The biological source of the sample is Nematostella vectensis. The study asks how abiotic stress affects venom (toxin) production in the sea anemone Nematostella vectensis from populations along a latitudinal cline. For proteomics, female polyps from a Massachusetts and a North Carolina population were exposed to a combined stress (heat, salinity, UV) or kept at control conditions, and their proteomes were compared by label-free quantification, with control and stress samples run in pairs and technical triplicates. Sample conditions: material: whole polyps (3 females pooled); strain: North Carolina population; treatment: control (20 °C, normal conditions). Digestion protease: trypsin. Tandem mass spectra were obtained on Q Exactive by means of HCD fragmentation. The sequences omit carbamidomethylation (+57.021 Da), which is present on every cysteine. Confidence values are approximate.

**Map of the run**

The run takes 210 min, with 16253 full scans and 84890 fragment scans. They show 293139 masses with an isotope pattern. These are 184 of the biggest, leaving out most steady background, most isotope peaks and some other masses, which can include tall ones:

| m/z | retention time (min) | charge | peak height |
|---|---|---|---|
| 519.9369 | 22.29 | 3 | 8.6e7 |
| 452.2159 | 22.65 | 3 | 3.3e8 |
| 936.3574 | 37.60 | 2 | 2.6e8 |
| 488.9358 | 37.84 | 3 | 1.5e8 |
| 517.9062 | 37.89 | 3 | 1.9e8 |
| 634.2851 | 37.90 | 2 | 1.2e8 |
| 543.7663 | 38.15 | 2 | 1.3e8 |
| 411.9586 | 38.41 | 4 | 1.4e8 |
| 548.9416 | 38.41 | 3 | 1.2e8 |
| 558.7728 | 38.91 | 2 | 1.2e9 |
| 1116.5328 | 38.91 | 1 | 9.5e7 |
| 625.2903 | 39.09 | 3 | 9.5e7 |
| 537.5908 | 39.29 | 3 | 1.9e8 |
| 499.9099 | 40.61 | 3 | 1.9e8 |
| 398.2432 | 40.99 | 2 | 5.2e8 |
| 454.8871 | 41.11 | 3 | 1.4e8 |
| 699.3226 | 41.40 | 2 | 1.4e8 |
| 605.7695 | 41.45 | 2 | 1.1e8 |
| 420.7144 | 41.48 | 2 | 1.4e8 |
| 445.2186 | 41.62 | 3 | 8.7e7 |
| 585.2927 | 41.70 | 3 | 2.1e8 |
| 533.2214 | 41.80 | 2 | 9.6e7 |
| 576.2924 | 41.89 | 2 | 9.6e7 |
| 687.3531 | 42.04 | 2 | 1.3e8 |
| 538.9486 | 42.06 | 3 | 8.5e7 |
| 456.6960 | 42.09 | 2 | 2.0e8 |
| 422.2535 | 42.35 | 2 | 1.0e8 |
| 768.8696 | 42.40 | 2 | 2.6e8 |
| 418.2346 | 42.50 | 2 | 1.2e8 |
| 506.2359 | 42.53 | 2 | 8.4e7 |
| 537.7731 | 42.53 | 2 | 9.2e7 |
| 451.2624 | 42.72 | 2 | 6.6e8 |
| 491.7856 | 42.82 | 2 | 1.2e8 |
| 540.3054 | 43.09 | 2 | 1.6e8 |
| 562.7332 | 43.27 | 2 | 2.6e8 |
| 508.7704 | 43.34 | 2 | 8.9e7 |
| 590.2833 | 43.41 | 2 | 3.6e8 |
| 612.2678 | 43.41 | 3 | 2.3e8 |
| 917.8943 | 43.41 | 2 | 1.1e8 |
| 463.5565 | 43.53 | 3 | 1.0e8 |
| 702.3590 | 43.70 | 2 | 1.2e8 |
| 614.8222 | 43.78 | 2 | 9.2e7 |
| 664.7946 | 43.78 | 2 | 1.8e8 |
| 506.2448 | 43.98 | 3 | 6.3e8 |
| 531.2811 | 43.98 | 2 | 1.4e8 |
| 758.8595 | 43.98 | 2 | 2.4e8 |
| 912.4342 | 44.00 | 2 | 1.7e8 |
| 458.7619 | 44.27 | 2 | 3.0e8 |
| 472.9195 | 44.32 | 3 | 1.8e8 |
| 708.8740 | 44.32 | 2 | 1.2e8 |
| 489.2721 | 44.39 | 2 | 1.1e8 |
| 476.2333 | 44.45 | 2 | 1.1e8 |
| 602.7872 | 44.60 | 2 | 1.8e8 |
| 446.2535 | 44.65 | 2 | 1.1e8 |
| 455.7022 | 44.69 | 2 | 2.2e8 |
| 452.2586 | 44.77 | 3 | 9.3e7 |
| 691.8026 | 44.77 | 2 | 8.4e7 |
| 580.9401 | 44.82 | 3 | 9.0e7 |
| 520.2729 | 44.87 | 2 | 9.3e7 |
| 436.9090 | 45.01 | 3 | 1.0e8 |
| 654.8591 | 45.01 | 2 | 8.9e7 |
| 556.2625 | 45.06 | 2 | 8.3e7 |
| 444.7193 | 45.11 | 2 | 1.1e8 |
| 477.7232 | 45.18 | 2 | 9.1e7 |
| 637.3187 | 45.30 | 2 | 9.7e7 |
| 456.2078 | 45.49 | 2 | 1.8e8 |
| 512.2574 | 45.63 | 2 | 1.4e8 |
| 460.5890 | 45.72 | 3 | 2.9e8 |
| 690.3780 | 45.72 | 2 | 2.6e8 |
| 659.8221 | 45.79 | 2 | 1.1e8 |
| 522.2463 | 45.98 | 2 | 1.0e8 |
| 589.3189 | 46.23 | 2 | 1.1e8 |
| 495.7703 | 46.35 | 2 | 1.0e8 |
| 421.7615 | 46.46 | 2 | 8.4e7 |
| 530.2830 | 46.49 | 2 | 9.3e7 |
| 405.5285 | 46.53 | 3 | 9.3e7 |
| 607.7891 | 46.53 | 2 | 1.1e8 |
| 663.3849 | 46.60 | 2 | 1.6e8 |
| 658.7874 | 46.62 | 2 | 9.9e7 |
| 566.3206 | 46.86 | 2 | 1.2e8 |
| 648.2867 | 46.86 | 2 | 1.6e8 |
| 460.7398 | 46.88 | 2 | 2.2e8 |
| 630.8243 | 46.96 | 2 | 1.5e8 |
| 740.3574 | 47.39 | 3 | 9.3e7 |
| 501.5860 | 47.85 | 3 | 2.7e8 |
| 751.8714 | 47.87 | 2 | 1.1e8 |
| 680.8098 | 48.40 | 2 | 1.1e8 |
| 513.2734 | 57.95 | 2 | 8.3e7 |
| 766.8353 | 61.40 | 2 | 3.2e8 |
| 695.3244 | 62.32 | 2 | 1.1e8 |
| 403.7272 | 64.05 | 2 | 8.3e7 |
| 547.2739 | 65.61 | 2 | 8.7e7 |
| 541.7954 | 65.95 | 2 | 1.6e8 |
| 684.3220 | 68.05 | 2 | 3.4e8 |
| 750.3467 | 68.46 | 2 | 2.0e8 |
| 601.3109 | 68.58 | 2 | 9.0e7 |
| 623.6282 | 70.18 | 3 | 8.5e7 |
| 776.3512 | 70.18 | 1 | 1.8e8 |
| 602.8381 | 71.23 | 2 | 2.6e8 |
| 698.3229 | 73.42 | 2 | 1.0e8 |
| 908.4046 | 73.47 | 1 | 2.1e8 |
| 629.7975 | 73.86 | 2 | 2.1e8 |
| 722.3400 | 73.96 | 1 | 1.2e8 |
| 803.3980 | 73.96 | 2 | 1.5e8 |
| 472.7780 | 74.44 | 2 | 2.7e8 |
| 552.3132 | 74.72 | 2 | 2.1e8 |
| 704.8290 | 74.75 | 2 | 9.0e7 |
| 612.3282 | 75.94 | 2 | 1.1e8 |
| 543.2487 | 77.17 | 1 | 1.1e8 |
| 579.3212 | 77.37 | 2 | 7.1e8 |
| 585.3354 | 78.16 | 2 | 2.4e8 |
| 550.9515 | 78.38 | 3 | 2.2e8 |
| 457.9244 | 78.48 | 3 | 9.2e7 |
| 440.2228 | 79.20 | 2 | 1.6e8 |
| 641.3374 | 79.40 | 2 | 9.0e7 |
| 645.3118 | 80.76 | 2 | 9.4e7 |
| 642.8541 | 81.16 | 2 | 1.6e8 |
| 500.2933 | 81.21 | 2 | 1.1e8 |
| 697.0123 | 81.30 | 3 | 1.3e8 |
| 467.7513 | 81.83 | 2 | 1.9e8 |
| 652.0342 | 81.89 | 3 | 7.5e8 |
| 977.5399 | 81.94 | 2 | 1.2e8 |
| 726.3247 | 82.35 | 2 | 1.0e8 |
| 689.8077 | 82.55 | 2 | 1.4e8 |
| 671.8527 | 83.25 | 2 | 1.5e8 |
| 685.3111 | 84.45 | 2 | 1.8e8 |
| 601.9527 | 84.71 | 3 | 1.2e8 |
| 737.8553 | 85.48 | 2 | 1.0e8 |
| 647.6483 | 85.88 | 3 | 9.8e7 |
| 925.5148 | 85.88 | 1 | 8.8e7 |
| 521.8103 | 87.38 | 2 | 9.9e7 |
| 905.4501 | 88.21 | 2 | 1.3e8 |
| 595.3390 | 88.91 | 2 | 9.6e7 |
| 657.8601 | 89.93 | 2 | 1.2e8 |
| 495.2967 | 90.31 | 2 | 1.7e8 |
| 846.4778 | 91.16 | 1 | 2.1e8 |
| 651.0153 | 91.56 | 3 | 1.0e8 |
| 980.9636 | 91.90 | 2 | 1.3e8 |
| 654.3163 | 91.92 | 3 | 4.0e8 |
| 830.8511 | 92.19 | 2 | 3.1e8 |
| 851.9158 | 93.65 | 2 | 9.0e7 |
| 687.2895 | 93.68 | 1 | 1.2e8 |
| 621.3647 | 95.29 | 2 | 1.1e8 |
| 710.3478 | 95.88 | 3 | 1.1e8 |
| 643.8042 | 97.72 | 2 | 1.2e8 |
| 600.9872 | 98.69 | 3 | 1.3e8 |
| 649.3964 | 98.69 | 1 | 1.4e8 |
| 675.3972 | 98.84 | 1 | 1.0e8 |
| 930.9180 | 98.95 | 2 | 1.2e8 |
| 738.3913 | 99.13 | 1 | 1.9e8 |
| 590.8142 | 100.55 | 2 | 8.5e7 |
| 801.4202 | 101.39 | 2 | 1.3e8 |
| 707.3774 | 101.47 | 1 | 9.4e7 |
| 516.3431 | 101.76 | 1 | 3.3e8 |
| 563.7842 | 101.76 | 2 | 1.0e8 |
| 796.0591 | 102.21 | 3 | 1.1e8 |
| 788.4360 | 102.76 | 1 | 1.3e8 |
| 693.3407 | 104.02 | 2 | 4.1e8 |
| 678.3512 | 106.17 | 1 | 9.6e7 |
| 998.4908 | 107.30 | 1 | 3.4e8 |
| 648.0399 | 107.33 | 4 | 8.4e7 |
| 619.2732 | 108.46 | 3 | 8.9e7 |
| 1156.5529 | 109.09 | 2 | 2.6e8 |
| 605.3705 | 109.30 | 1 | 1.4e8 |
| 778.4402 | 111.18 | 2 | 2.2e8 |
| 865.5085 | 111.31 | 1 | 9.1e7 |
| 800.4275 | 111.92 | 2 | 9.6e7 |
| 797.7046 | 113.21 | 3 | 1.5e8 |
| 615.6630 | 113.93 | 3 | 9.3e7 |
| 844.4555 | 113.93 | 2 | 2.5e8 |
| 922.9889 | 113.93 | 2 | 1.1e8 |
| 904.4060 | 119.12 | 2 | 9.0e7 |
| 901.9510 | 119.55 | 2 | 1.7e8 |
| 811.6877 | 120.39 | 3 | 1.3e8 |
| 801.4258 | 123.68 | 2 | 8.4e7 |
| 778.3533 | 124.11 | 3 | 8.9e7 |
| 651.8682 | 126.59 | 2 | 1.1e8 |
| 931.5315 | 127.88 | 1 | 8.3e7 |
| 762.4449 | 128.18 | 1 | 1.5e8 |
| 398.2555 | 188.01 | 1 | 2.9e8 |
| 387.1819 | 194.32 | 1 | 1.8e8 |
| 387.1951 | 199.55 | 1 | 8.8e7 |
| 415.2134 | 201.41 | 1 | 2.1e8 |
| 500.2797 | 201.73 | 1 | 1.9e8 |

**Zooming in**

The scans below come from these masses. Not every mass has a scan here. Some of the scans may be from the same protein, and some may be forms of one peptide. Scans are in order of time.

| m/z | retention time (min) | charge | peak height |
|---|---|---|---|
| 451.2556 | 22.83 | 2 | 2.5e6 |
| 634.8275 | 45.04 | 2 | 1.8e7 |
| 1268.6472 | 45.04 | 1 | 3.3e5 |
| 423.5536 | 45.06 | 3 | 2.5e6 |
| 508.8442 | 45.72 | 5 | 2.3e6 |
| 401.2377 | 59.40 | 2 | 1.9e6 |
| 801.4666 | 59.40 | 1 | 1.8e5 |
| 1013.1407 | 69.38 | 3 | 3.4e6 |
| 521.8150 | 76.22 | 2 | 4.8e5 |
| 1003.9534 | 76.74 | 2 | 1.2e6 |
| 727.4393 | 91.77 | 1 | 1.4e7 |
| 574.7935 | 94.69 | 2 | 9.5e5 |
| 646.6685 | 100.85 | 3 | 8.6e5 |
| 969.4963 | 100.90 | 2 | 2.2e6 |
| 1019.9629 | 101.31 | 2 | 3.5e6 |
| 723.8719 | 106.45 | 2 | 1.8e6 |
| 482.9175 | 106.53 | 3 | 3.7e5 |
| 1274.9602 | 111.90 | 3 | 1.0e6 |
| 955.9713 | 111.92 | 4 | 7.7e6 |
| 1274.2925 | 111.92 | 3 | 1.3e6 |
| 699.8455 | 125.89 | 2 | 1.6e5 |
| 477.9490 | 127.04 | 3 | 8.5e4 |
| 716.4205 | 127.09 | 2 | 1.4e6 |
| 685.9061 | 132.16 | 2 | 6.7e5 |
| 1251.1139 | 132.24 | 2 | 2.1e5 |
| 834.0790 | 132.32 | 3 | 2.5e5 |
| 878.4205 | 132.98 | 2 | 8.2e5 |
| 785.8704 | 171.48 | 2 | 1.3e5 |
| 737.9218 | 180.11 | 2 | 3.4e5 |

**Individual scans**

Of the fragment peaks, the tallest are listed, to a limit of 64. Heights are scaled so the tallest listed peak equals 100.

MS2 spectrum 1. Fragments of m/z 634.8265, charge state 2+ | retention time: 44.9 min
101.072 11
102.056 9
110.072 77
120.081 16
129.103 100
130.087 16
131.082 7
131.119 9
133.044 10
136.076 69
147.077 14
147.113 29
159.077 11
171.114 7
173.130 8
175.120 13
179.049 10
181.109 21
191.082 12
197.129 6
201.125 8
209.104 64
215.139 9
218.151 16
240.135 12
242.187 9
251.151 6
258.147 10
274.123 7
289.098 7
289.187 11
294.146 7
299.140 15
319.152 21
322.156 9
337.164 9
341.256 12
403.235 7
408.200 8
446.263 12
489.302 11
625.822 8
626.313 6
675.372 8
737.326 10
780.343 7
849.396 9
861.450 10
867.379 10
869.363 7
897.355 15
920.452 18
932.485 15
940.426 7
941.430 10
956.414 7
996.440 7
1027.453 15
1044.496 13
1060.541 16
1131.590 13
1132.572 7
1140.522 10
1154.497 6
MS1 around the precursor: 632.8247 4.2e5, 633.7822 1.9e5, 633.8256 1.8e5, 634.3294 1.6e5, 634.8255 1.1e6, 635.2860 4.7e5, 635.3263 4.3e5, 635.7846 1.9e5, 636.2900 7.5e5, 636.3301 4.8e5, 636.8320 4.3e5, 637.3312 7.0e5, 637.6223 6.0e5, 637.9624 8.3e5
Potential peptides: {"HAQAWADSLAAK": "confident"}
From: SCP domain-containing protein (NEMVEDRAFT_v1g207412, A7S660)
Peak identities: 147.113 y1 | 218.151 y2 | 289.187 y3 | 489.302 y5 | 675.372 y7 | 861.450 y8 | 932.485 y9 | 1060.541 y10 | 1131.590 y11 | 209.104 b2 | 337.164 b3 | 408.200 b4 | 780.343 b7 | 867.379 b8 | 129.103 y1-H2O | 130.087 y1-NH3 | 201.125 y2-NH3 | 319.152 b3-H2O | 181.109 a2 | 625.822 parent-H2O 2+ | 626.313 parent-NH3 2+ | 101.072 Q immonium | 110.072 H immonium

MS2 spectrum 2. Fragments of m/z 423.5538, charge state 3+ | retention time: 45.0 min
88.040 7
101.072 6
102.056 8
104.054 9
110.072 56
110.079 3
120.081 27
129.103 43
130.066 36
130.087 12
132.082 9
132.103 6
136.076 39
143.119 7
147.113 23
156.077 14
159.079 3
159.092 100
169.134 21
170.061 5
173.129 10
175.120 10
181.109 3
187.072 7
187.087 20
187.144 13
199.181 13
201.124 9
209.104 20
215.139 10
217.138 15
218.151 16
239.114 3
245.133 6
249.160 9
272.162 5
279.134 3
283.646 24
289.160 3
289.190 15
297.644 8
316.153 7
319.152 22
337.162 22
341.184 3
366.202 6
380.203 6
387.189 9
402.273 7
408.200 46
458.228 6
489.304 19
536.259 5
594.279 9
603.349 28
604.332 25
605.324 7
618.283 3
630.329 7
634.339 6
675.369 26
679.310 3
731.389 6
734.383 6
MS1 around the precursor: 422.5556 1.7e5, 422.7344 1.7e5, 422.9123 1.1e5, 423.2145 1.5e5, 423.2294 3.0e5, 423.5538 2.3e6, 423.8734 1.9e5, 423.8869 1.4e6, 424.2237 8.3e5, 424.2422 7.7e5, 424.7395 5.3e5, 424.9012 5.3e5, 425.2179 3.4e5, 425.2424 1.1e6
The same neutral mass as scan 1, at another charge and at about the same time. Recurring here: scan 1's b2, b3, b4, y1, y2, y3, y5 and y7.
Potential peptides: {"HAQAWADSLAAK": "confident"}
From: SCP domain-containing protein (NEMVEDRAFT_v1g207412, A7S660)
Peak identities: 147.113 y1 | 218.151 y2 | 289.190 y3 | 402.273 y4 | 489.304 y5 | 604.332 y6 | 675.369 y7 | 209.104 b2 | 337.162 b3 | 408.200 b4 | 594.279 b5 | 297.644 b5 2+ | 129.103 y1-H2O | 130.087 y1-NH3 | 201.124 y2-NH3 | 272.162 y3-NH3 | 319.152 b3-H2O | 181.109 a2 | 380.203 a4 | 159.079 AD-CO internal | 187.072 AD internal | 316.153 DSL internal | 387.189 ADSL internal | 88.040 D immonium | 101.072 Q immonium | 110.072 H immonium | 159.092 W immonium

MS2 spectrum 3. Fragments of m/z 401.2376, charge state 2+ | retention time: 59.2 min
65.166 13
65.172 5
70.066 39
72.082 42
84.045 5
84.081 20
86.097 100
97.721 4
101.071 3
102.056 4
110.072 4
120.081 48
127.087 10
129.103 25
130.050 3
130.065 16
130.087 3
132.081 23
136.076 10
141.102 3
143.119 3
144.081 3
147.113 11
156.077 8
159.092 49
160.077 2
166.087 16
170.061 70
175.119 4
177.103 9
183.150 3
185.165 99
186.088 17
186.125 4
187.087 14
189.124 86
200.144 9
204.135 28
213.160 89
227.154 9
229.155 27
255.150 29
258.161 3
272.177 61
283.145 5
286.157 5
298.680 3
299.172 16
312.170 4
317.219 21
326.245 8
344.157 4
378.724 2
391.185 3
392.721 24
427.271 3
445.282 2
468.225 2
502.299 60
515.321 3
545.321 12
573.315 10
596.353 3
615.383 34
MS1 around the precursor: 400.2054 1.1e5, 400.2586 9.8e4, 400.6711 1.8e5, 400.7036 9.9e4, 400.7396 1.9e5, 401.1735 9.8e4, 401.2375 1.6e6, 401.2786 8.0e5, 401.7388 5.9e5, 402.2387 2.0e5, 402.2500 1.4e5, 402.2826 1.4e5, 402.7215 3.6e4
Potential peptides: {"WIGQLGK": "confident"}
From: SCP domain-containing protein (NEMVEDRAFT_v1g207412, A7S660)
Peak identities: 147.113 y1 | 204.135 y2 | 317.219 y3 | 445.282 y4 | 502.299 y5 | 615.383 y6 | 129.103 y1-H2O | 130.087 y1-NH3 | 186.125 y2-H2O | 468.225 b4-NH3 | 272.177 a2 | 392.721 parent-NH3 2+ | 299.172 IGQ internal | 84.045 Q-NH3 immonium | 84.081 K-NH3 immonium | 86.097 L/I immonium | 101.071 Q immonium | 159.092 W immonium

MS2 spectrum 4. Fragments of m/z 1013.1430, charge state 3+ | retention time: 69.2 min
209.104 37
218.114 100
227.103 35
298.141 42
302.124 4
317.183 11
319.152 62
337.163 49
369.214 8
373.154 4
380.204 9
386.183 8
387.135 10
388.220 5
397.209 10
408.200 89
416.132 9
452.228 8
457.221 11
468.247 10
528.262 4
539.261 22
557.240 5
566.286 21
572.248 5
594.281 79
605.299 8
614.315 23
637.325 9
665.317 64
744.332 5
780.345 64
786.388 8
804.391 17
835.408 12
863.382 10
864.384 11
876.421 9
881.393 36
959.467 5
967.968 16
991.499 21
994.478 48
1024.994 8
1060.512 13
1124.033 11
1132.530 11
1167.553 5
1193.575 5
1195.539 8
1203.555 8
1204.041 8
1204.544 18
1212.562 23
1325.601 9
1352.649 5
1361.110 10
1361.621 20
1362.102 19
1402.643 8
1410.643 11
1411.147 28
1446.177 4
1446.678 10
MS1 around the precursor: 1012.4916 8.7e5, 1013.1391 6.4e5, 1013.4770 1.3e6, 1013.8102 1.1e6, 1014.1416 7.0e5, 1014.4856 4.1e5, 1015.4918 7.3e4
Potential peptides: {"GGLSHSPQAGVSDKEGENLANAGSCPEAVAQ": "confident"}
From: SCP domain-containing protein (NEMVEDRAFT_v1g207412, A7S660)
Peak identities: 218.114 y2 | 317.183 y3 | 388.220 y4 | 614.315 y6 | 1362.102 y27 2+ | 452.228 b5 | 539.261 b6 | 835.408 b9 | 991.499 b11 | 1193.575 b13 | 967.968 b20 2+ | 1024.994 b21 2+ | 1060.512 b22 2+ | 1132.530 b24 2+ | 1212.562 b25 2+ | 1325.601 b27 2+ | 1361.110 b28 2+ | 1410.643 b29 2+ | 1446.177 b30 2+ | 959.467 b20-NH3 2+ | 1124.033 b24-NH3 2+ | 1203.555 b25-H2O 2+ | 1204.041 b25-NH3 2+ | 298.141 PEA internal | 387.135 CPE internal | 397.209 PEAV internal | 468.247 PEAVA internal | 1204.544 b25-NH3 2+ iso1 | 1361.621 b28 2+ iso1 | 1411.147 b29 2+ iso1 | 1446.678 b30 2+ iso1

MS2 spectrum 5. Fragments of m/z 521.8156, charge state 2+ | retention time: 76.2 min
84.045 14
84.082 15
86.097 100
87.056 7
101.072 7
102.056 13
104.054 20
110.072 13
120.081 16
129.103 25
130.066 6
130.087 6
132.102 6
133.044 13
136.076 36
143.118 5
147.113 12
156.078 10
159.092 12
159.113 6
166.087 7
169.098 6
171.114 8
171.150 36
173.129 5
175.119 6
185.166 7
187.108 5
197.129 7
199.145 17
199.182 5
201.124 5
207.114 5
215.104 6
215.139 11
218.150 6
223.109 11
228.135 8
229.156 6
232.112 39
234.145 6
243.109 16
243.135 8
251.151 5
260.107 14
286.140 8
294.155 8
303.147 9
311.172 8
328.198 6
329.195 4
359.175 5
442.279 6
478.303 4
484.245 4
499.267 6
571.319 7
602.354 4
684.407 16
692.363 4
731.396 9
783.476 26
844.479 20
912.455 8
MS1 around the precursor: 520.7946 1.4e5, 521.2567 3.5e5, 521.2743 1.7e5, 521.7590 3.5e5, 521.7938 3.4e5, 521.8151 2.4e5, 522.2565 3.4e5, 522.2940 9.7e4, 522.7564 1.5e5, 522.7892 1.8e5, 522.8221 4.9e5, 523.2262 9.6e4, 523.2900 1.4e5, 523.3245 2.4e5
Potential peptides: {"VVLEDVGIAK": "fairly confident"}
From: Calx-beta domain-containing protein (NEMVEDRAFT_v1g224485, A7TAF6)
Peak identities: 147.113 y1 | 218.150 y2 | 602.354 y6 | 731.396 y7 | 844.479 y8 | 199.145 b2 | 129.103 y1-H2O | 130.087 y1-NH3 | 201.124 y2-NH3 | 171.150 a2 | 84.045 E-H2O immonium | 84.082 K-NH3 immonium | 86.097 L/I immonium | 102.056 E immonium

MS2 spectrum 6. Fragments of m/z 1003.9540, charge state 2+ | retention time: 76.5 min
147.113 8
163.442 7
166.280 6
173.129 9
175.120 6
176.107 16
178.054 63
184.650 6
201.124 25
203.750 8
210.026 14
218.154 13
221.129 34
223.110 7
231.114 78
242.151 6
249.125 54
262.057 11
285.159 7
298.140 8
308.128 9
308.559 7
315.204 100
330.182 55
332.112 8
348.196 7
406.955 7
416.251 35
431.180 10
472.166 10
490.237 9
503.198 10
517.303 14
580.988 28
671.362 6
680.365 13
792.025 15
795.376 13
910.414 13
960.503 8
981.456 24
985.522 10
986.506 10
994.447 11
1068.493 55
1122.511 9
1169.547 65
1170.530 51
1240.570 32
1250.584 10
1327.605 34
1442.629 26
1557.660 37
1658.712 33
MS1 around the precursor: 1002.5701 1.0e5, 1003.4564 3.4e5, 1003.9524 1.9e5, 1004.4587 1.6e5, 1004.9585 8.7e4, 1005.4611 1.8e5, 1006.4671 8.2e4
Potential peptides: {"FTVTDDSATSADDYTTPAK via the M+1 peak": "confident"}
From: Calx-beta domain-containing protein (NEMVEDRAFT_v1g224485, A7TAF6)
Peak identities: 147.113 y1 | 218.154 y2 | 315.204 y3 | 416.251 y4 | 517.303 y5 | 680.365 y6 | 910.414 y8 | 981.456 y9 | 1068.493 y10 | 1169.547 y11 | 1240.570 y12 | 1327.605 y13 | 1442.629 y14 | 1557.660 y15 | 1658.712 y16 | 249.125 b2 | 348.196 b3 | 201.124 y2-NH3 | 231.114 b2-H2O | 330.182 b3-H2O | 221.129 a2 | 994.447 parent-H2O 2+ | 332.112 TDD internal | 431.180 VTDD internal

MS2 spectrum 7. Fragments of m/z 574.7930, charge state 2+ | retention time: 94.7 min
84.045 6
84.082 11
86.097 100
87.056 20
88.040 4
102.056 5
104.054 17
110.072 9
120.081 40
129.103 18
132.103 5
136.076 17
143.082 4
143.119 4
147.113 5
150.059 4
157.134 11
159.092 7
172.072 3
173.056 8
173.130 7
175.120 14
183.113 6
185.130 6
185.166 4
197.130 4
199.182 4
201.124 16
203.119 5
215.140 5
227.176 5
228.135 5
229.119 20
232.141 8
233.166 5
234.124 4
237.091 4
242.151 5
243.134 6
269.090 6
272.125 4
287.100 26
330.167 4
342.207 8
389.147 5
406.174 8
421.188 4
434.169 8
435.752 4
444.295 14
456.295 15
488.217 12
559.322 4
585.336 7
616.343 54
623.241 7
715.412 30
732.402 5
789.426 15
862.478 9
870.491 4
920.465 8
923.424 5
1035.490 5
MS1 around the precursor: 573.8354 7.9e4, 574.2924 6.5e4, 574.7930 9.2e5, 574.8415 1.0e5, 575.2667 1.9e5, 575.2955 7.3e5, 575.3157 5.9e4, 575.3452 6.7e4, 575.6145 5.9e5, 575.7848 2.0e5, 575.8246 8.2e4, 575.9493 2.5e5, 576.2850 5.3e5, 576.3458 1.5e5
Potential peptides: {"DGNFVGDVIGR": "confident"}
From: CUB domain-containing protein (NEMVEDRAFT_v1g107129, A7S776)
Peak identities: 175.120 y1 | 232.141 y2 | 444.295 y4 | 559.322 y5 | 616.343 y6 | 715.412 y7 | 862.478 y8 | 173.056 b2 | 287.100 b3 | 434.169 b4 | 269.090 b3-H2O | 88.040 a1 | 406.174 a4 | 172.072 GN internal | 272.125 VGD internal | 86.097 L/I immonium | 87.056 N immonium | 120.081 F immonium

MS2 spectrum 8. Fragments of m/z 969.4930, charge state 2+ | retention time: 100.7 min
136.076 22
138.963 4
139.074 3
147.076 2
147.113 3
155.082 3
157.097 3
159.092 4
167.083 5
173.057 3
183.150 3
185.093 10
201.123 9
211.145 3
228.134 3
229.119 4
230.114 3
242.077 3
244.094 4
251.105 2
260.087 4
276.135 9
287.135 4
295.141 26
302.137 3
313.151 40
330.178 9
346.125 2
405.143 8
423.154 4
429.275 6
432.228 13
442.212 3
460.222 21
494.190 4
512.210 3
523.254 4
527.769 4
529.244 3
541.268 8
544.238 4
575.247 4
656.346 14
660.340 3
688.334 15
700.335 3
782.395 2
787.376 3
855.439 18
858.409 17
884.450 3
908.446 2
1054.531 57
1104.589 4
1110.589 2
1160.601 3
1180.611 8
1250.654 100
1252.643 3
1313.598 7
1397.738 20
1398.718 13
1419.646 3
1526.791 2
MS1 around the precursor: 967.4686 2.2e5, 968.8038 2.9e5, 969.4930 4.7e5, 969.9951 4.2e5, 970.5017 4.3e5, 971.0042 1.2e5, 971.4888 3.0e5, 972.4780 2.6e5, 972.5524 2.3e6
Potential peptides: {"DLPSQFPVPVASRPQGDQ": "confident"}
From: Xaa-Pro dipeptidase (NEMVEDRAFT_v1g236342, A7RHF5)
Peak identities: 147.076 y1 | 544.238 y5 | 700.335 y6 | 787.376 y7 | 858.409 y8 | 1054.531 y10 | 527.769 y10 2+ | 1250.654 y12 | 1397.738 y13 | 855.439 y16 2+ | 229.119 b2 | 541.268 b5 | 688.334 b6 | 884.450 b8 | 244.094 y2-H2O | 523.254 b5-H2O | 201.123 a2 | 660.340 a6 | 157.097 PS-CO internal | 167.083 PS-H2O internal | 173.057 GD internal | 183.150 LP-CO internal | 185.093 PS internal | 211.145 LP internal | 276.135 QF internal | 295.141 PSQ-H2O internal | 313.151 PSQ internal | 460.222 PSQF internal | 656.346 PSQFPV internal

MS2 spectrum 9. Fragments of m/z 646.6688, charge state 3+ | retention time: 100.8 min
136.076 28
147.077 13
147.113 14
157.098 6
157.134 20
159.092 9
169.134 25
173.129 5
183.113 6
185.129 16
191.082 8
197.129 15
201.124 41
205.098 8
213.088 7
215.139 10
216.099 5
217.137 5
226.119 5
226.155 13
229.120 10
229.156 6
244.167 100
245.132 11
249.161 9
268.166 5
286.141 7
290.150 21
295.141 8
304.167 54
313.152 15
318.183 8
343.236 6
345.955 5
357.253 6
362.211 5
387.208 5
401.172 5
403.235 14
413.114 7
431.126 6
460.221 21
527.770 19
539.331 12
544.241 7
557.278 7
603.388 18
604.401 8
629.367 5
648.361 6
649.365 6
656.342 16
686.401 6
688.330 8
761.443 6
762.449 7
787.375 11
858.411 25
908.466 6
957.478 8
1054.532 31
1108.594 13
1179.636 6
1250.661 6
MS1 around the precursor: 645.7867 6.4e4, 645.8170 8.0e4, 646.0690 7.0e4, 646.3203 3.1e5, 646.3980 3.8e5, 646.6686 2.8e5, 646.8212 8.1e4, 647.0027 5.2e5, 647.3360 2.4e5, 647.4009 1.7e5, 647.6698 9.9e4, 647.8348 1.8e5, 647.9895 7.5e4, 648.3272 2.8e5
Same neutral mass as scan 8, in a different charge state and at about the same time. Shared peaks include scan 8's b6, y1, y5, y7, y8, y10, y10 2+ and y12.
Potential peptides: {"DLPSQFPVPVASRPQGDQ": "fairly confident"}
From: Xaa-Pro dipeptidase (NEMVEDRAFT_v1g236342, A7RHF5)
Peak identities: 147.077 y1 | 544.241 y5 | 787.375 y7 | 858.411 y8 | 957.478 y9 | 1054.532 y10 | 527.770 y10 2+ | 1250.661 y12 | 229.120 b2 | 688.330 b6 | 201.124 a2 | 268.166 PVA internal | 295.141 PSQ-H2O internal | 313.152 PSQ internal | 460.221 PSQF internal | 557.278 PSQFP internal | 656.342 PSQFPV internal

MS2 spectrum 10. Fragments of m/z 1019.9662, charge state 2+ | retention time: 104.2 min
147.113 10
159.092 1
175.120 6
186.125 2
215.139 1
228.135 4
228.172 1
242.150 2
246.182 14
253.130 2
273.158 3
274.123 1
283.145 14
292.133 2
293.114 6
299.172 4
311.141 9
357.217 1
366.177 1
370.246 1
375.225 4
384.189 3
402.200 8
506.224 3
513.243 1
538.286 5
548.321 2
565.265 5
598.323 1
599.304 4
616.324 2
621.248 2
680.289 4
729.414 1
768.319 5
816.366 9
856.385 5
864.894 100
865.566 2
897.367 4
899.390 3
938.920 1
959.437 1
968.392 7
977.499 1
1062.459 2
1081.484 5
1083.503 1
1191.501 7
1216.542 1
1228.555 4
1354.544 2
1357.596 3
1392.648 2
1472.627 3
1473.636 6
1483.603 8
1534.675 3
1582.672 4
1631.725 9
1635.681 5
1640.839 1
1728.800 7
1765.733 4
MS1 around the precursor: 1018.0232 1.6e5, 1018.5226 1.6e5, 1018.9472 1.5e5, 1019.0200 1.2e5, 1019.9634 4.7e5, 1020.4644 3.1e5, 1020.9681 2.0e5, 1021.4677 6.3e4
Potential peptides: {"YFPPGNFQEEYEYEVK": "confident"}
From: SCP domain-containing protein (NEMVEDRAFT_v1g207412, A7S660)
Peak identities: 147.113 y1 | 246.182 y2 | 375.225 y3 | 538.286 y4 | 959.437 y7 | 1216.542 y9 | 1534.675 y12 | 1631.725 y13 | 816.366 y13 2+ | 864.894 y14 2+ | 311.141 b2 | 228.172 y2-H2O | 357.217 y3-H2O | 856.385 y14-NH3 2+ | 283.145 a2 | 293.114 EY internal | 366.177 PPGN internal | 513.243 PPGNF internal

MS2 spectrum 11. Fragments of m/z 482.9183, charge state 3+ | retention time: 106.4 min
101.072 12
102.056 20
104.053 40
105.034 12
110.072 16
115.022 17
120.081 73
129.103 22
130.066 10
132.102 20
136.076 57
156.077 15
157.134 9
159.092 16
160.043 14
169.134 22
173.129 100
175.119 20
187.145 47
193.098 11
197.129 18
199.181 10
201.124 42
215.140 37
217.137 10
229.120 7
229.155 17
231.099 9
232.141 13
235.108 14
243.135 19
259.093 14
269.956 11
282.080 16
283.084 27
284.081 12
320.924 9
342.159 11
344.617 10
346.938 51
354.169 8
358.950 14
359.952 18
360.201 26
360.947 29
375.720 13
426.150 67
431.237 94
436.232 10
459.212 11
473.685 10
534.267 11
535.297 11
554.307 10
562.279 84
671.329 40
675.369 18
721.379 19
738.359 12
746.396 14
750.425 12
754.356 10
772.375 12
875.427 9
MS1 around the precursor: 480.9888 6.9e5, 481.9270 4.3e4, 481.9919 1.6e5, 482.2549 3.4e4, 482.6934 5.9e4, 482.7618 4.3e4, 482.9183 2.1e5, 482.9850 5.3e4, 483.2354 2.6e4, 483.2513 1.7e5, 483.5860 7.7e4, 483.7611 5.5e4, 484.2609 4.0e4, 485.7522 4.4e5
Potential peptides: {"TVEEIEALMAQGR": "confident"}
From: Xaa-Pro dipeptidase (NEMVEDRAFT_v1g236342, A7RHF5)
Peak identities: 175.119 y1 | 232.141 y2 | 360.201 y3 | 431.237 y4 | 562.279 y5 | 675.369 y6 | 746.396 y7 | 201.124 b2 | 459.212 b4 | 772.375 b7 | 173.129 a2 | 101.072 Q immonium | 102.056 E immonium | 104.053 M immonium

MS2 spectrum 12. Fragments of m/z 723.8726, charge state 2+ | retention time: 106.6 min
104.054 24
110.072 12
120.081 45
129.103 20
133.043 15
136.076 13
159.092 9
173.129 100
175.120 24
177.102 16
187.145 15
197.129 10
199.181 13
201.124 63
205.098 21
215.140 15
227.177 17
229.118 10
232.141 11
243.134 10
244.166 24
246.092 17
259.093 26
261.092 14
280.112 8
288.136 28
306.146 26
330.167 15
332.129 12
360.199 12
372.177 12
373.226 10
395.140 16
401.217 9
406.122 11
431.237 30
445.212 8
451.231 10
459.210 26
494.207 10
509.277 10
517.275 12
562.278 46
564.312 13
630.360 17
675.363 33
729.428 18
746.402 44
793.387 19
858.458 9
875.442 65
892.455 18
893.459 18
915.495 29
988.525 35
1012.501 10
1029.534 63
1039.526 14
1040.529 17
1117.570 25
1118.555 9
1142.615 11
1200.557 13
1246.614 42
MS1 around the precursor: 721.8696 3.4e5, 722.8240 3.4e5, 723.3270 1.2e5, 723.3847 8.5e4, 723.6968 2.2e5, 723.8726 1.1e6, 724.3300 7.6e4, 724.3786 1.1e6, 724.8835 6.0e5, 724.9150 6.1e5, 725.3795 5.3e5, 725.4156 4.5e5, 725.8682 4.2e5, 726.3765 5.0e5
Same neutral mass as scan 11, at another charge and at about the same time. Shared peaks include that scan's b4, y1, y2, y3, y4, y5, y6 and y7.
Potential peptides: {"TVEEIEALMAQGR": "confident"}
From: Xaa-Pro dipeptidase (NEMVEDRAFT_v1g236342, A7RHF5)
Peak identities: 175.120 y1 | 232.141 y2 | 360.199 y3 | 431.237 y4 | 562.278 y5 | 675.363 y6 | 746.402 y7 | 875.442 y8 | 988.525 y9 | 1117.570 y10 | 1246.614 y11 | 201.124 b2 | 330.167 b3 | 459.210 b4 | 173.129 a2 | 215.140 EI-CO internal | 229.118 VE internal | 243.134 EI internal | 259.093 EE internal | 372.177 EEI internal | 445.212 EALM internal | 104.054 M immonium

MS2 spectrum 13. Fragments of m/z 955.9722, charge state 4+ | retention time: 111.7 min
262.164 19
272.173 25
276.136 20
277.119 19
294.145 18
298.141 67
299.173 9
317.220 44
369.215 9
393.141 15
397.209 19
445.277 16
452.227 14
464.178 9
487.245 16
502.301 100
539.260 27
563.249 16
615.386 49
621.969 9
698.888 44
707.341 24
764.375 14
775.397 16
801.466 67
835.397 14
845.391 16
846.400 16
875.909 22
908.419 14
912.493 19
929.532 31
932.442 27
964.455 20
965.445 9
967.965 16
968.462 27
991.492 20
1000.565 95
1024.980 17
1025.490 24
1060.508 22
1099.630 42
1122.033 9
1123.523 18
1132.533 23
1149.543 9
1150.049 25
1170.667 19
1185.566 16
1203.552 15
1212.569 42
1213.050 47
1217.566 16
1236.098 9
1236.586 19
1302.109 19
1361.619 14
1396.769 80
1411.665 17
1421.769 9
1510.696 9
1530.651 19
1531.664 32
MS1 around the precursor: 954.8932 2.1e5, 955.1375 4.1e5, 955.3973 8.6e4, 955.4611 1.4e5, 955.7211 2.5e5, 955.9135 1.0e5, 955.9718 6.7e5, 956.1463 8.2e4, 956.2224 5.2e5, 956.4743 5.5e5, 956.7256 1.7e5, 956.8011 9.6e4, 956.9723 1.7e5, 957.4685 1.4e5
Potential peptides: {"GGLSHSPQAGVSDKEGENLANAGSCPEAVAQWIGQLGK via the M+1 peak": "fairly confident"}
From: SCP domain-containing protein (NEMVEDRAFT_v1g207412, A7S660)
Peak identities: 317.220 y3 | 445.277 y4 | 502.301 y5 | 615.386 y6 | 801.466 y7 | 929.532 y8 | 1000.565 y9 | 1099.630 y10 | 1170.667 y11 | 1396.769 y13 | 698.888 y13 2+ | 1185.566 y23 2+ | 452.227 b5 | 539.260 b6 | 764.375 b8 | 835.397 b9 | 991.492 b11 | 875.909 b18 2+ | 932.442 b19 2+ | 621.969 b19 3+ | 967.965 b20 2+ | 1024.980 b21 2+ | 1060.508 b22 2+ | 707.341 b22 3+ | 1132.533 b24 2+ | 1212.569 b25 2+ | 964.455 b30 3+ | 912.493 y8-NH3 | 487.245 b11-H2O 2+ | 1203.552 b25-H2O 2+ | 298.141 PEA internal | 299.173 NLA internal | 397.209 PEAV internal | 968.462 b20 2+ iso1 | 1025.490 b21 2+ iso1

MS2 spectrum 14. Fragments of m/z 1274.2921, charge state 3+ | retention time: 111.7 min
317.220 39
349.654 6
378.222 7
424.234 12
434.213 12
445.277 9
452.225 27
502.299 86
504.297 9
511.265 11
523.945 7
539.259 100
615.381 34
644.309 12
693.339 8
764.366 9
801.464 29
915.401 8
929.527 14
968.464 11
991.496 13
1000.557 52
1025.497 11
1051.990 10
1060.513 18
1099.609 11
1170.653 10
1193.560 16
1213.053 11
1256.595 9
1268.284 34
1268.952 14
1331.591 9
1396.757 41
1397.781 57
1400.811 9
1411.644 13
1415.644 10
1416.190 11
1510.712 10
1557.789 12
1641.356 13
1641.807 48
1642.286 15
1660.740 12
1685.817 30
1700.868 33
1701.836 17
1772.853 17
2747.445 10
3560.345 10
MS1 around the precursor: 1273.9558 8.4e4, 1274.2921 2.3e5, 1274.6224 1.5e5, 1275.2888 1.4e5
Potential peptides: {"GGLSHSPQAGVSDKEGEN[Deamidated]LANAGSCPEAVAQWIGQLGK": "tentative", "GGLSHSPQAGVSDKEGENLANAGSCPEAVAQWIGQLGK via the M+1 peak": "doubtful", "GGLSHSPQAGVSDKEGENLAN[Deamidated]AGSCPEAVAQWIGQLGK": "doubtful"}
From: SCP domain-containing protein (NEMVEDRAFT_v1g207412, A7S660), if the peptide is right
Peak identities (top candidate): 317.220 y3 | 445.277 y4 | 502.299 y5 | 615.381 y6 | 801.464 y7 | 929.527 y8 | 1000.557 y9 | 1099.609 y10 | 1170.653 y11 | 1396.757 y13 | 1700.868 y16 | 1415.644 y27 2+ | 1641.807 y32 2+ | 452.225 b5 | 539.259 b6 | 764.366 b8 | 991.496 b11 | 1193.560 b13 | 968.464 b20 2+ | 1025.497 b21 2+ | 1213.053 b25 2+ | 1510.712 b31 2+ | 434.213 b5-H2O | 1060.513 b12-H2O | 1051.990 b22-H2O 2+ | 424.234 a5 | 511.265 a6 | 1268.284 parent-H2O 3+

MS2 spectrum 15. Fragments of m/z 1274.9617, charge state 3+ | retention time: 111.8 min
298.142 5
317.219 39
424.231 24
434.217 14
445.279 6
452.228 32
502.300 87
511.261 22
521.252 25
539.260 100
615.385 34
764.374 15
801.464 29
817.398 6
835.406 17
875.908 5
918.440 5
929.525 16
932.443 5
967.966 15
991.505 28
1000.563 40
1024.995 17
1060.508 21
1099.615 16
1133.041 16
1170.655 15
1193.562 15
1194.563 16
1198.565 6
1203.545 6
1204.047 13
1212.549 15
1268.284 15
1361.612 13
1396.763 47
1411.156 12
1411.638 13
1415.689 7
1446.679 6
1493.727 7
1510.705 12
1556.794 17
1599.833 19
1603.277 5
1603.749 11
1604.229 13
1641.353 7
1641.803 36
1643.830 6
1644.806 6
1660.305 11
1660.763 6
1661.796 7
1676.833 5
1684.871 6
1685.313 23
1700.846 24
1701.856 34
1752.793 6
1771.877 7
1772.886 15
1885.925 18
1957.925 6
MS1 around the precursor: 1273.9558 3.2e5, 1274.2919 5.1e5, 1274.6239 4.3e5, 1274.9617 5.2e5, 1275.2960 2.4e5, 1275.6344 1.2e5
Potential peptides: {"GGLSHSPQAGVSDKEGENLAN[Deamidated]AGSCPEAVAQWIGQLGK via the M+2 peak": "fairly confident"}
From: SCP domain-containing protein (NEMVEDRAFT_v1g207412, A7S660)
Peak identities: 317.219 y3 | 445.279 y4 | 502.300 y5 | 615.385 y6 | 801.464 y7 | 929.525 y8 | 1000.563 y9 | 1099.615 y10 | 1170.655 y11 | 1396.763 y13 | 1556.794 y14 | 1643.830 y15 | 1700.846 y16 | 1771.877 y17 | 1957.925 y19 | 1415.689 y27 2+ | 1493.727 y29 2+ | 1641.803 y32 2+ | 1685.313 y33 2+ | 452.228 b5 | 539.260 b6 | 764.374 b8 | 835.406 b9 | 991.505 b11 | 1193.562 b13 | 875.908 b18 2+ | 932.443 b19 2+ | 967.966 b20 2+ | 1133.041 b24 2+ | 1361.612 b28 2+ | 1411.156 b29 2+ | 1446.679 b30 2+ | 1510.705 b31 2+ | 1603.749 b32 2+ | 1660.305 b33 2+ | 1752.793 b35 2+ | 434.217 b5-H2O | 521.252 b6-H2O | 817.398 b9-H2O | 1060.508 b12-H2O | 1204.047 b25-H2O 2+ | 424.231 a5 | 511.261 a6 | 1268.284 parent-H2O 3+ | 298.142 PEA internal | 1194.563 b13 iso1 | 1701.856 y16 iso1 | 1772.886 y17 iso1

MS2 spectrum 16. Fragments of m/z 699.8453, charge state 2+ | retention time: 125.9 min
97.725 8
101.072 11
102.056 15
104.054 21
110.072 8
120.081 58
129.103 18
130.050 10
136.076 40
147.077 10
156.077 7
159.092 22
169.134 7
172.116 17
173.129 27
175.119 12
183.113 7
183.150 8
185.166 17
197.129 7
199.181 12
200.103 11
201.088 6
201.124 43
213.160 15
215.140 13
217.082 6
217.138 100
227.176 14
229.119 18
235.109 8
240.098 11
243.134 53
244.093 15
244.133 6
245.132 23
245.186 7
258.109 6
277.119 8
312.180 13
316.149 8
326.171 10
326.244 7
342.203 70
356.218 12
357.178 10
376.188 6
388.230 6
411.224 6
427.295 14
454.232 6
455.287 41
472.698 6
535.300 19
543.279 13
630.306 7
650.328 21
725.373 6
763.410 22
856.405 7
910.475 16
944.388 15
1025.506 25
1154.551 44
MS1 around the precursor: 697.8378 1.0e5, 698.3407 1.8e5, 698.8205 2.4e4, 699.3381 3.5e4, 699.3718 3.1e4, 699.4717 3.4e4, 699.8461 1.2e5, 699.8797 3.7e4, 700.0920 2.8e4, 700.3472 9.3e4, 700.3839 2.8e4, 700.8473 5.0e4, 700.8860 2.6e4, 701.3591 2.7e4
Potential peptides: {"MIEDFLDFGGVR": "confident"}
From: Xaa-Pro dipeptidase (NEMVEDRAFT_v1g236342, A7RHF5)
Peak identities: 175.119 y1 | 388.230 y4 | 535.300 y5 | 650.328 y6 | 763.410 y7 | 910.475 y8 | 1025.506 y9 | 1154.551 y10 | 245.132 b2 | 217.138 a2 | 376.188 DFL internal | 102.056 E immonium | 104.054 M immonium | 120.081 F immonium

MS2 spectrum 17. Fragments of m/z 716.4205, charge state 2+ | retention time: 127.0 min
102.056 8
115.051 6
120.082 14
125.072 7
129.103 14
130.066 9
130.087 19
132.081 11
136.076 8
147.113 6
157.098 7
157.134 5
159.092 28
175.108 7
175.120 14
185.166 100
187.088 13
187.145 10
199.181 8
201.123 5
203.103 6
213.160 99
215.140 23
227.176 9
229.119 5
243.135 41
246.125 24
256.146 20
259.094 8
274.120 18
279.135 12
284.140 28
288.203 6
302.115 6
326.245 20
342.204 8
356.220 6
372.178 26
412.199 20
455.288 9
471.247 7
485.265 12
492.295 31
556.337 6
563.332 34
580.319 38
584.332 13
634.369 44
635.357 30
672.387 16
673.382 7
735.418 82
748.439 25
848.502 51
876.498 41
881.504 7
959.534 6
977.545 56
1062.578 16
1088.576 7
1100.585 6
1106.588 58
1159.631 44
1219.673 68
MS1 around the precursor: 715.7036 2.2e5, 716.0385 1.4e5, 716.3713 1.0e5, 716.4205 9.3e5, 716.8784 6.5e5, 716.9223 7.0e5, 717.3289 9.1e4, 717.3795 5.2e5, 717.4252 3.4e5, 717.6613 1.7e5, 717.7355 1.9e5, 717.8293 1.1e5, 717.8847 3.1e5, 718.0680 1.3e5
Potential peptides: {"VILEELTAAGFLR": "confident"}
From: Xaa-Pro dipeptidase (NEMVEDRAFT_v1g236342, A7RHF5)
Peak identities: 175.120 y1 | 288.203 y2 | 492.295 y4 | 563.332 y5 | 634.369 y6 | 735.418 y7 | 848.502 y8 | 977.545 y9 | 1106.588 y10 | 1219.673 y11 | 213.160 b2 | 326.245 b3 | 455.288 b4 | 584.332 b5 | 959.534 y9-H2O | 1088.576 y10-H2O | 185.166 a2 | 556.337 a5 | 187.145 LT-CO internal | 199.181 IL-CO internal | 215.140 LT internal | 227.176 IL internal | 243.135 LE internal | 259.094 EE internal | 356.220 ILE internal | 372.178 LEE internal | 485.265 ILEE internal | 102.056 E immonium | 120.082 F immonium

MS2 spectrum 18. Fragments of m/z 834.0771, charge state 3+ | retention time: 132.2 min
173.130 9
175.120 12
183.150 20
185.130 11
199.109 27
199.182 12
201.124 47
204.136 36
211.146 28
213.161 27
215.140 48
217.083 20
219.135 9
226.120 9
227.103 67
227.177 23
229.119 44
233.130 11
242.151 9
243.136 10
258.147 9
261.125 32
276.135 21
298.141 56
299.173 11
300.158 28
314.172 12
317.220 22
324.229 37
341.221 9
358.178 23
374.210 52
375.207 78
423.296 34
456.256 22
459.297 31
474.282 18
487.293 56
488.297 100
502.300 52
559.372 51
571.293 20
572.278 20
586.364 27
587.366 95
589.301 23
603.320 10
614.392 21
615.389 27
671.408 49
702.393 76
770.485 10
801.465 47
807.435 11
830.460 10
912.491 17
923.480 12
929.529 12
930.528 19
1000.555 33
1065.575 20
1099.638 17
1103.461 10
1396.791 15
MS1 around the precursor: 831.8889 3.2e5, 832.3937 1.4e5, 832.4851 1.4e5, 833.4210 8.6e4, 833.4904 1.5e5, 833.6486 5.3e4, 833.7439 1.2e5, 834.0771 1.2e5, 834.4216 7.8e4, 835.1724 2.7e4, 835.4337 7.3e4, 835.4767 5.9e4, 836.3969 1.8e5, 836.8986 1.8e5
Potential peptides: {"EGENLANAGSCPEAVAQWIGQLGK via the M+1 peak": "fairly confident"}
From: SCP domain-containing protein (NEMVEDRAFT_v1g207412, A7S660)
Peak identities: 204.136 y2 | 317.220 y3 | 502.300 y5 | 615.389 y6 | 801.465 y7 | 929.529 y8 | 1000.555 y9 | 1099.638 y10 | 1396.791 y13 | 1103.461 b11 | 243.136 y5-NH3 2+ | 912.491 y8-NH3 | 930.528 y8 iso1

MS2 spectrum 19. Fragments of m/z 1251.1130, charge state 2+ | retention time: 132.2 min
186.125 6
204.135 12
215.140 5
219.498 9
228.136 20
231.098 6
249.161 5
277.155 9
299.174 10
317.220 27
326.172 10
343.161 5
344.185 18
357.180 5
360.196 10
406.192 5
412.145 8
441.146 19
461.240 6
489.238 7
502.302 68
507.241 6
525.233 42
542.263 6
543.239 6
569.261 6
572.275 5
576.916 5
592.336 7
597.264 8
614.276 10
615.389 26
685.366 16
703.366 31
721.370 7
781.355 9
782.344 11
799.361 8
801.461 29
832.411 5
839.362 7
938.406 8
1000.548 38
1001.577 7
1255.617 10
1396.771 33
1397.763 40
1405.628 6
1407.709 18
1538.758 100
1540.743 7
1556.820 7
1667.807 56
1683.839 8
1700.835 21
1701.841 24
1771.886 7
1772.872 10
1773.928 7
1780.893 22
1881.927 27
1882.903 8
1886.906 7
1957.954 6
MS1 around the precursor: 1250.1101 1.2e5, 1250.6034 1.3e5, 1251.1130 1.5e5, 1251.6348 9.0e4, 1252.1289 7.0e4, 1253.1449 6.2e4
Potential peptides: {"EGENLANAGSCPEAVAQWIGQLGK via the M+2 peak": "fairly confident"}
From: SCP domain-containing protein (NEMVEDRAFT_v1g207412, A7S660)
Peak identities: 204.135 y2 | 317.220 y3 | 502.302 y5 | 615.389 y6 | 801.461 y7 | 1000.548 y9 | 1396.771 y13 | 1556.820 y14 | 1700.835 y16 | 1771.886 y17 | 543.239 b5 | 614.276 b6 | 799.361 b8 | 186.125 y2-H2O | 1538.758 y14-H2O | 1683.839 y16-NH3 | 412.145 b4-H2O | 525.233 b5-H2O | 781.355 b8-H2O | 782.344 b8-NH3 | 839.362 b9-NH3 | 228.136 NL internal | 299.174 NLA internal | 357.180 ENL internal | 1397.763 y13 iso1 | 1701.841 y16 iso1

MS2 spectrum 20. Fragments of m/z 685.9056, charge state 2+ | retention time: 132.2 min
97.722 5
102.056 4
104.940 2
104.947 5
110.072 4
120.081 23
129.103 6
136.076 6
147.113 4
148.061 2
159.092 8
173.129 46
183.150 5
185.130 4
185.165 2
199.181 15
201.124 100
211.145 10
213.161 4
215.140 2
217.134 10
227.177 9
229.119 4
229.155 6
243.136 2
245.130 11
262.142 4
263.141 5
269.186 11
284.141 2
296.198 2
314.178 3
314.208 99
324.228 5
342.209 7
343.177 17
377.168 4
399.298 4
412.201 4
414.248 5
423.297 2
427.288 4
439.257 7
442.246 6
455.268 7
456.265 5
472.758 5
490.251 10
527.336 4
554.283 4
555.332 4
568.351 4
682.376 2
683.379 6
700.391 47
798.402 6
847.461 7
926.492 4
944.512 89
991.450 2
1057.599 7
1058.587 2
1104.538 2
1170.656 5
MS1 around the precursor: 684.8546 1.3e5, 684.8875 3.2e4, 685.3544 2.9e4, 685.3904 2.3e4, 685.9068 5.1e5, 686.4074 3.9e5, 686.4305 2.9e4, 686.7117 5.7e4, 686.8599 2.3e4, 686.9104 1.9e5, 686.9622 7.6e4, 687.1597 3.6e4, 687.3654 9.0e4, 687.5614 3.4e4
Potential peptides: {"SILIPFPIIDDK": "confident"}
From: Calx-beta domain-containing protein (NEMVEDRAFT_v1g224485, A7TAF6)
Peak identities: 147.113 y1 | 262.142 y2 | 377.168 y3 | 490.251 y4 | 700.391 y6 | 847.461 y7 | 944.512 y8 | 472.758 y8 2+ | 1057.599 y9 | 201.124 b2 | 314.208 b3 | 427.288 b4 | 129.103 y1-H2O | 682.376 y6-H2O | 926.492 y8-H2O | 296.198 b3-H2O | 173.129 a2 | 399.298 a4 | 183.150 IP-CO internal | 199.181 IL-CO internal | 211.145 IP internal | 217.134 PF-CO internal | 227.177 IL internal | 229.119 ID internal | 245.130 PF internal | 324.228 LIP internal | 439.257 PIID internal | 455.268 IPFP internal | 554.283 PIIDD internal | 568.351 PFPII internal | 683.379 PFPIID internal | 120.081 F immonium

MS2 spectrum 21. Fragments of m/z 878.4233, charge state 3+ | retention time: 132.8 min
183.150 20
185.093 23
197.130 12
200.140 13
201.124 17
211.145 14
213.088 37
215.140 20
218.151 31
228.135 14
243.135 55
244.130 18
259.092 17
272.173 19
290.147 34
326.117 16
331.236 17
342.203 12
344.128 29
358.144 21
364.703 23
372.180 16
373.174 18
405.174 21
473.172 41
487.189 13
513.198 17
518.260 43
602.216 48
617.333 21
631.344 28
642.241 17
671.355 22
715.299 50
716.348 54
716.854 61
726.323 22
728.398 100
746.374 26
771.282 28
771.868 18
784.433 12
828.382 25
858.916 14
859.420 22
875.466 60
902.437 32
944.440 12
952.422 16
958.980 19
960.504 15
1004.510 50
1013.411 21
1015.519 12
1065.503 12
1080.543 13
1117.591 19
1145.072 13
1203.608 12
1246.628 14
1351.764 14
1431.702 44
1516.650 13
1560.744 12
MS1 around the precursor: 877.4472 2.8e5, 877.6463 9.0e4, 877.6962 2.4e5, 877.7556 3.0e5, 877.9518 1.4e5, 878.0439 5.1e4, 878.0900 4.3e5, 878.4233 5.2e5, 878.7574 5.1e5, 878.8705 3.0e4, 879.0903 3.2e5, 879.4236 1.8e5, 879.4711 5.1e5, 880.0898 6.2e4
Potential peptides: {"LEVQFEPGDNEEEIEFPIIDDR": "confident"}
From: Calx-beta domain-containing protein (NEMVEDRAFT_v1g224485, A7TAF6)
Peak identities: 290.147 y2 | 405.174 y3 | 518.260 y4 | 631.344 y5 | 728.398 y6 | 364.703 y6 2+ | 875.466 y7 | 1004.510 y8 | 1117.591 y9 | 1246.628 y10 | 944.440 y16 2+ | 243.135 b2 | 342.203 b3 | 617.333 b5 | 746.374 b6 | 1516.650 b13 | 215.140 a2 | 372.180 EEI internal | 513.198 PGDNE internal | 642.241 PGDNEE internal

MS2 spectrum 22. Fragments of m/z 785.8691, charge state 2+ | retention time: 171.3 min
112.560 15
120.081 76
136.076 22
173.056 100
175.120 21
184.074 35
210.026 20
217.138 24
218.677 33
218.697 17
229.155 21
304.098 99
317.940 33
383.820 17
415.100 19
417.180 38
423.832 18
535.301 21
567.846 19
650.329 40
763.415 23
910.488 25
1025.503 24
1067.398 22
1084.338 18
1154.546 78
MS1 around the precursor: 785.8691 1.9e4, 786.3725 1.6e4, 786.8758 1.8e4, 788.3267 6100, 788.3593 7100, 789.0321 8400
Relative to scan 16, this peptide measures about 172.05 Da heavier. The peaks in common include that scan's y1, y5, y6, y7, y8, y9 and y10. Shifted by that mass: scan 16's b2 to 417.180 (b3 here).
Potential peptides: {"[Carbamyl]-EMIEDFLDFGGVR": "fairly confident"}
From: Xaa-Pro dipeptidase (NEMVEDRAFT_v1g236342, A7RHF5)
Peak identities: 175.120 y1 | 535.301 y5 | 650.329 y6 | 763.415 y7 | 910.488 y8 | 1025.503 y9 | 1154.546 y10 | 173.056 b1 | 304.098 b2 | 417.180 b3 | 120.081 F immonium

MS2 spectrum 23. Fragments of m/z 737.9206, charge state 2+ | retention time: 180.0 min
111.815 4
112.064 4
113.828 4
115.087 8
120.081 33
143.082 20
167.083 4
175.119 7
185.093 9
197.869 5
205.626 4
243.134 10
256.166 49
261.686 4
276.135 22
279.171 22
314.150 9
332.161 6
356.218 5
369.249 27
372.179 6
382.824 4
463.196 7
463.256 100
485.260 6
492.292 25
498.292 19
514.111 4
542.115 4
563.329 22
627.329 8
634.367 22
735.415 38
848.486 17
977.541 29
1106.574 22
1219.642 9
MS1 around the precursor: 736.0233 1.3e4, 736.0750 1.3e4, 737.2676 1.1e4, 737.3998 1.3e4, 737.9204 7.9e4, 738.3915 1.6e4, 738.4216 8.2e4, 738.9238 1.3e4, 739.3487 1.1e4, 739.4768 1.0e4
Compared with scan 17, the neutral mass is about 43.00 Da heavier. The peaks in common include that scan's y1, y4, y5, y6, y7, y9 and y10. Moved by the same mass: that scan's b2 to 256.166, b3 to 369.249, b4 to 498.292, b5 to 627.329.
Potential peptides: {"[Carbamyl]-VILEELTAAGFLR": "fairly confident"}
From: Xaa-Pro dipeptidase (NEMVEDRAFT_v1g236342, A7RHF5)
Peak identities: 175.119 y1 | 492.292 y4 | 563.329 y5 | 634.367 y6 | 735.415 y7 | 977.541 y9 | 1106.574 y10 | 143.082 b1 | 256.166 b2 | 369.249 b3 | 498.292 b4 | 627.329 b5 | 115.087 a1 | 243.134 LE internal | 276.135 AGF internal | 356.218 ILE internal | 372.179 LEE internal | 485.260 ILEE internal | 120.081 F immonium

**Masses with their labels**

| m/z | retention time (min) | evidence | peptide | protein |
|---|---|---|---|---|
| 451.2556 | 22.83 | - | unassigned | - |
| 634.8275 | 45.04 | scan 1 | HAQAWADSLAAK | SCP domain-containing protein (A7S660) |
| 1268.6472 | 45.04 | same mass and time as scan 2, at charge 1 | HAQAWADSLAAK | SCP domain-containing protein (A7S660) |
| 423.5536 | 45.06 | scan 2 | HAQAWADSLAAK | SCP domain-containing protein (A7S660) |
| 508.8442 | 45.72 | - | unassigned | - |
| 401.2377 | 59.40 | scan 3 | WIGQLGK | SCP domain-containing protein (A7S660) |
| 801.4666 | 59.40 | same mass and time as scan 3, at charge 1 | WIGQLGK | SCP domain-containing protein (A7S660) |
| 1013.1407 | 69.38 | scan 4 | GGLSHSPQAGVSDKEGENLANAGSCPEAVAQ | SCP domain-containing protein (A7S660) |
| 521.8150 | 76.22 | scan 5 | VVLEDVGIAK | Calx-beta domain-containing protein (A7TAF6) |
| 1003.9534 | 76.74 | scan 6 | FTVTDDSATSADDYTTPAK via the M+1 peak | Calx-beta domain-containing protein (A7TAF6) |
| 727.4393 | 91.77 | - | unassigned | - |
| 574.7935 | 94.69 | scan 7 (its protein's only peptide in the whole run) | DGNFVGDVIGR | CUB domain-containing protein (A7S776) (rests on one peptide) |
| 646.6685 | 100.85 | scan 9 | DLPSQFPVPVASRPQGDQ | Xaa-Pro dipeptidase (A7RHF5) |
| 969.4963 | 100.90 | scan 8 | DLPSQFPVPVASRPQGDQ | Xaa-Pro dipeptidase (A7RHF5) |
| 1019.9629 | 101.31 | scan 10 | YFPPGNFQEEYEYEVK | SCP domain-containing protein (A7S660) |
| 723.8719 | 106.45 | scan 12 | TVEEIEALMAQGR | Xaa-Pro dipeptidase (A7RHF5) |
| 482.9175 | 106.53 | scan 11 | TVEEIEALMAQGR | Xaa-Pro dipeptidase (A7RHF5) |
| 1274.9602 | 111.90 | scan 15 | GGLSHSPQAGVSDKEGENLAN[Deamidated]AGSCPEAVAQWIGQLGK via the M+2 peak | SCP domain-containing protein (A7S660) |
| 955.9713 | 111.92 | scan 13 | GGLSHSPQAGVSDKEGENLANAGSCPEAVAQWIGQLGK via the M+1 peak | SCP domain-containing protein (A7S660) |
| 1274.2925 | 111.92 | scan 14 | GGLSHSPQAGVSDKEGEN[Deamidated]LANAGSCPEAVAQWIGQLGK (only a guess) | SCP domain-containing protein (A7S660), if the peptide is right |
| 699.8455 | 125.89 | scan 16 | MIEDFLDFGGVR | Xaa-Pro dipeptidase (A7RHF5) |
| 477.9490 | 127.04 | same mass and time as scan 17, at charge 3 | VILEELTAAGFLR | Xaa-Pro dipeptidase (A7RHF5) |
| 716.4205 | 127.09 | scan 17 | VILEELTAAGFLR | Xaa-Pro dipeptidase (A7RHF5) |
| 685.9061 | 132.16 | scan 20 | SILIPFPIIDDK | Calx-beta domain-containing protein (A7TAF6) |
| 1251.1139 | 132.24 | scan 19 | EGENLANAGSCPEAVAQWIGQLGK via the M+2 peak | SCP domain-containing protein (A7S660) |
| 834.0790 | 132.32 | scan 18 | EGENLANAGSCPEAVAQWIGQLGK via the M+1 peak | SCP domain-containing protein (A7S660) |
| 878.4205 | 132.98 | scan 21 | LEVQFEPGDNEEEIEFPIIDDR | Calx-beta domain-containing protein (A7TAF6) |
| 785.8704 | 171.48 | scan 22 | [Carbamyl]-EMIEDFLDFGGVR | Xaa-Pro dipeptidase (A7RHF5) |
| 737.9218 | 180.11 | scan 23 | [Carbamyl]-VILEELTAAGFLR | Xaa-Pro dipeptidase (A7RHF5) |

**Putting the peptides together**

- Scans 1, 2, 3, 4, 10, 13, 15, 18 and 19: 6 peptides of SCP domain-containing protein (NEMVEDRAFT_v1g207412, A7S660). These scans cover residues 60-109 and 154-169 of its 170 residues. Scan 14 may belong here too.
- Scans 5, 6, 20 and 21: 4 peptides of Calx-beta domain-containing protein (NEMVEDRAFT_v1g224485, A7TAF6). These scans cover residues 34-43, 60-100 and 160-171 of its 205 residues.
- Scans 8, 9, 11, 12, 16, 17, 22 and 23: 5 peptides of Xaa-Pro dipeptidase (NEMVEDRAFT_v1g236342, A7RHF5). These scans cover residues 336-348, 438-450 and 471-501 of its 501 residues.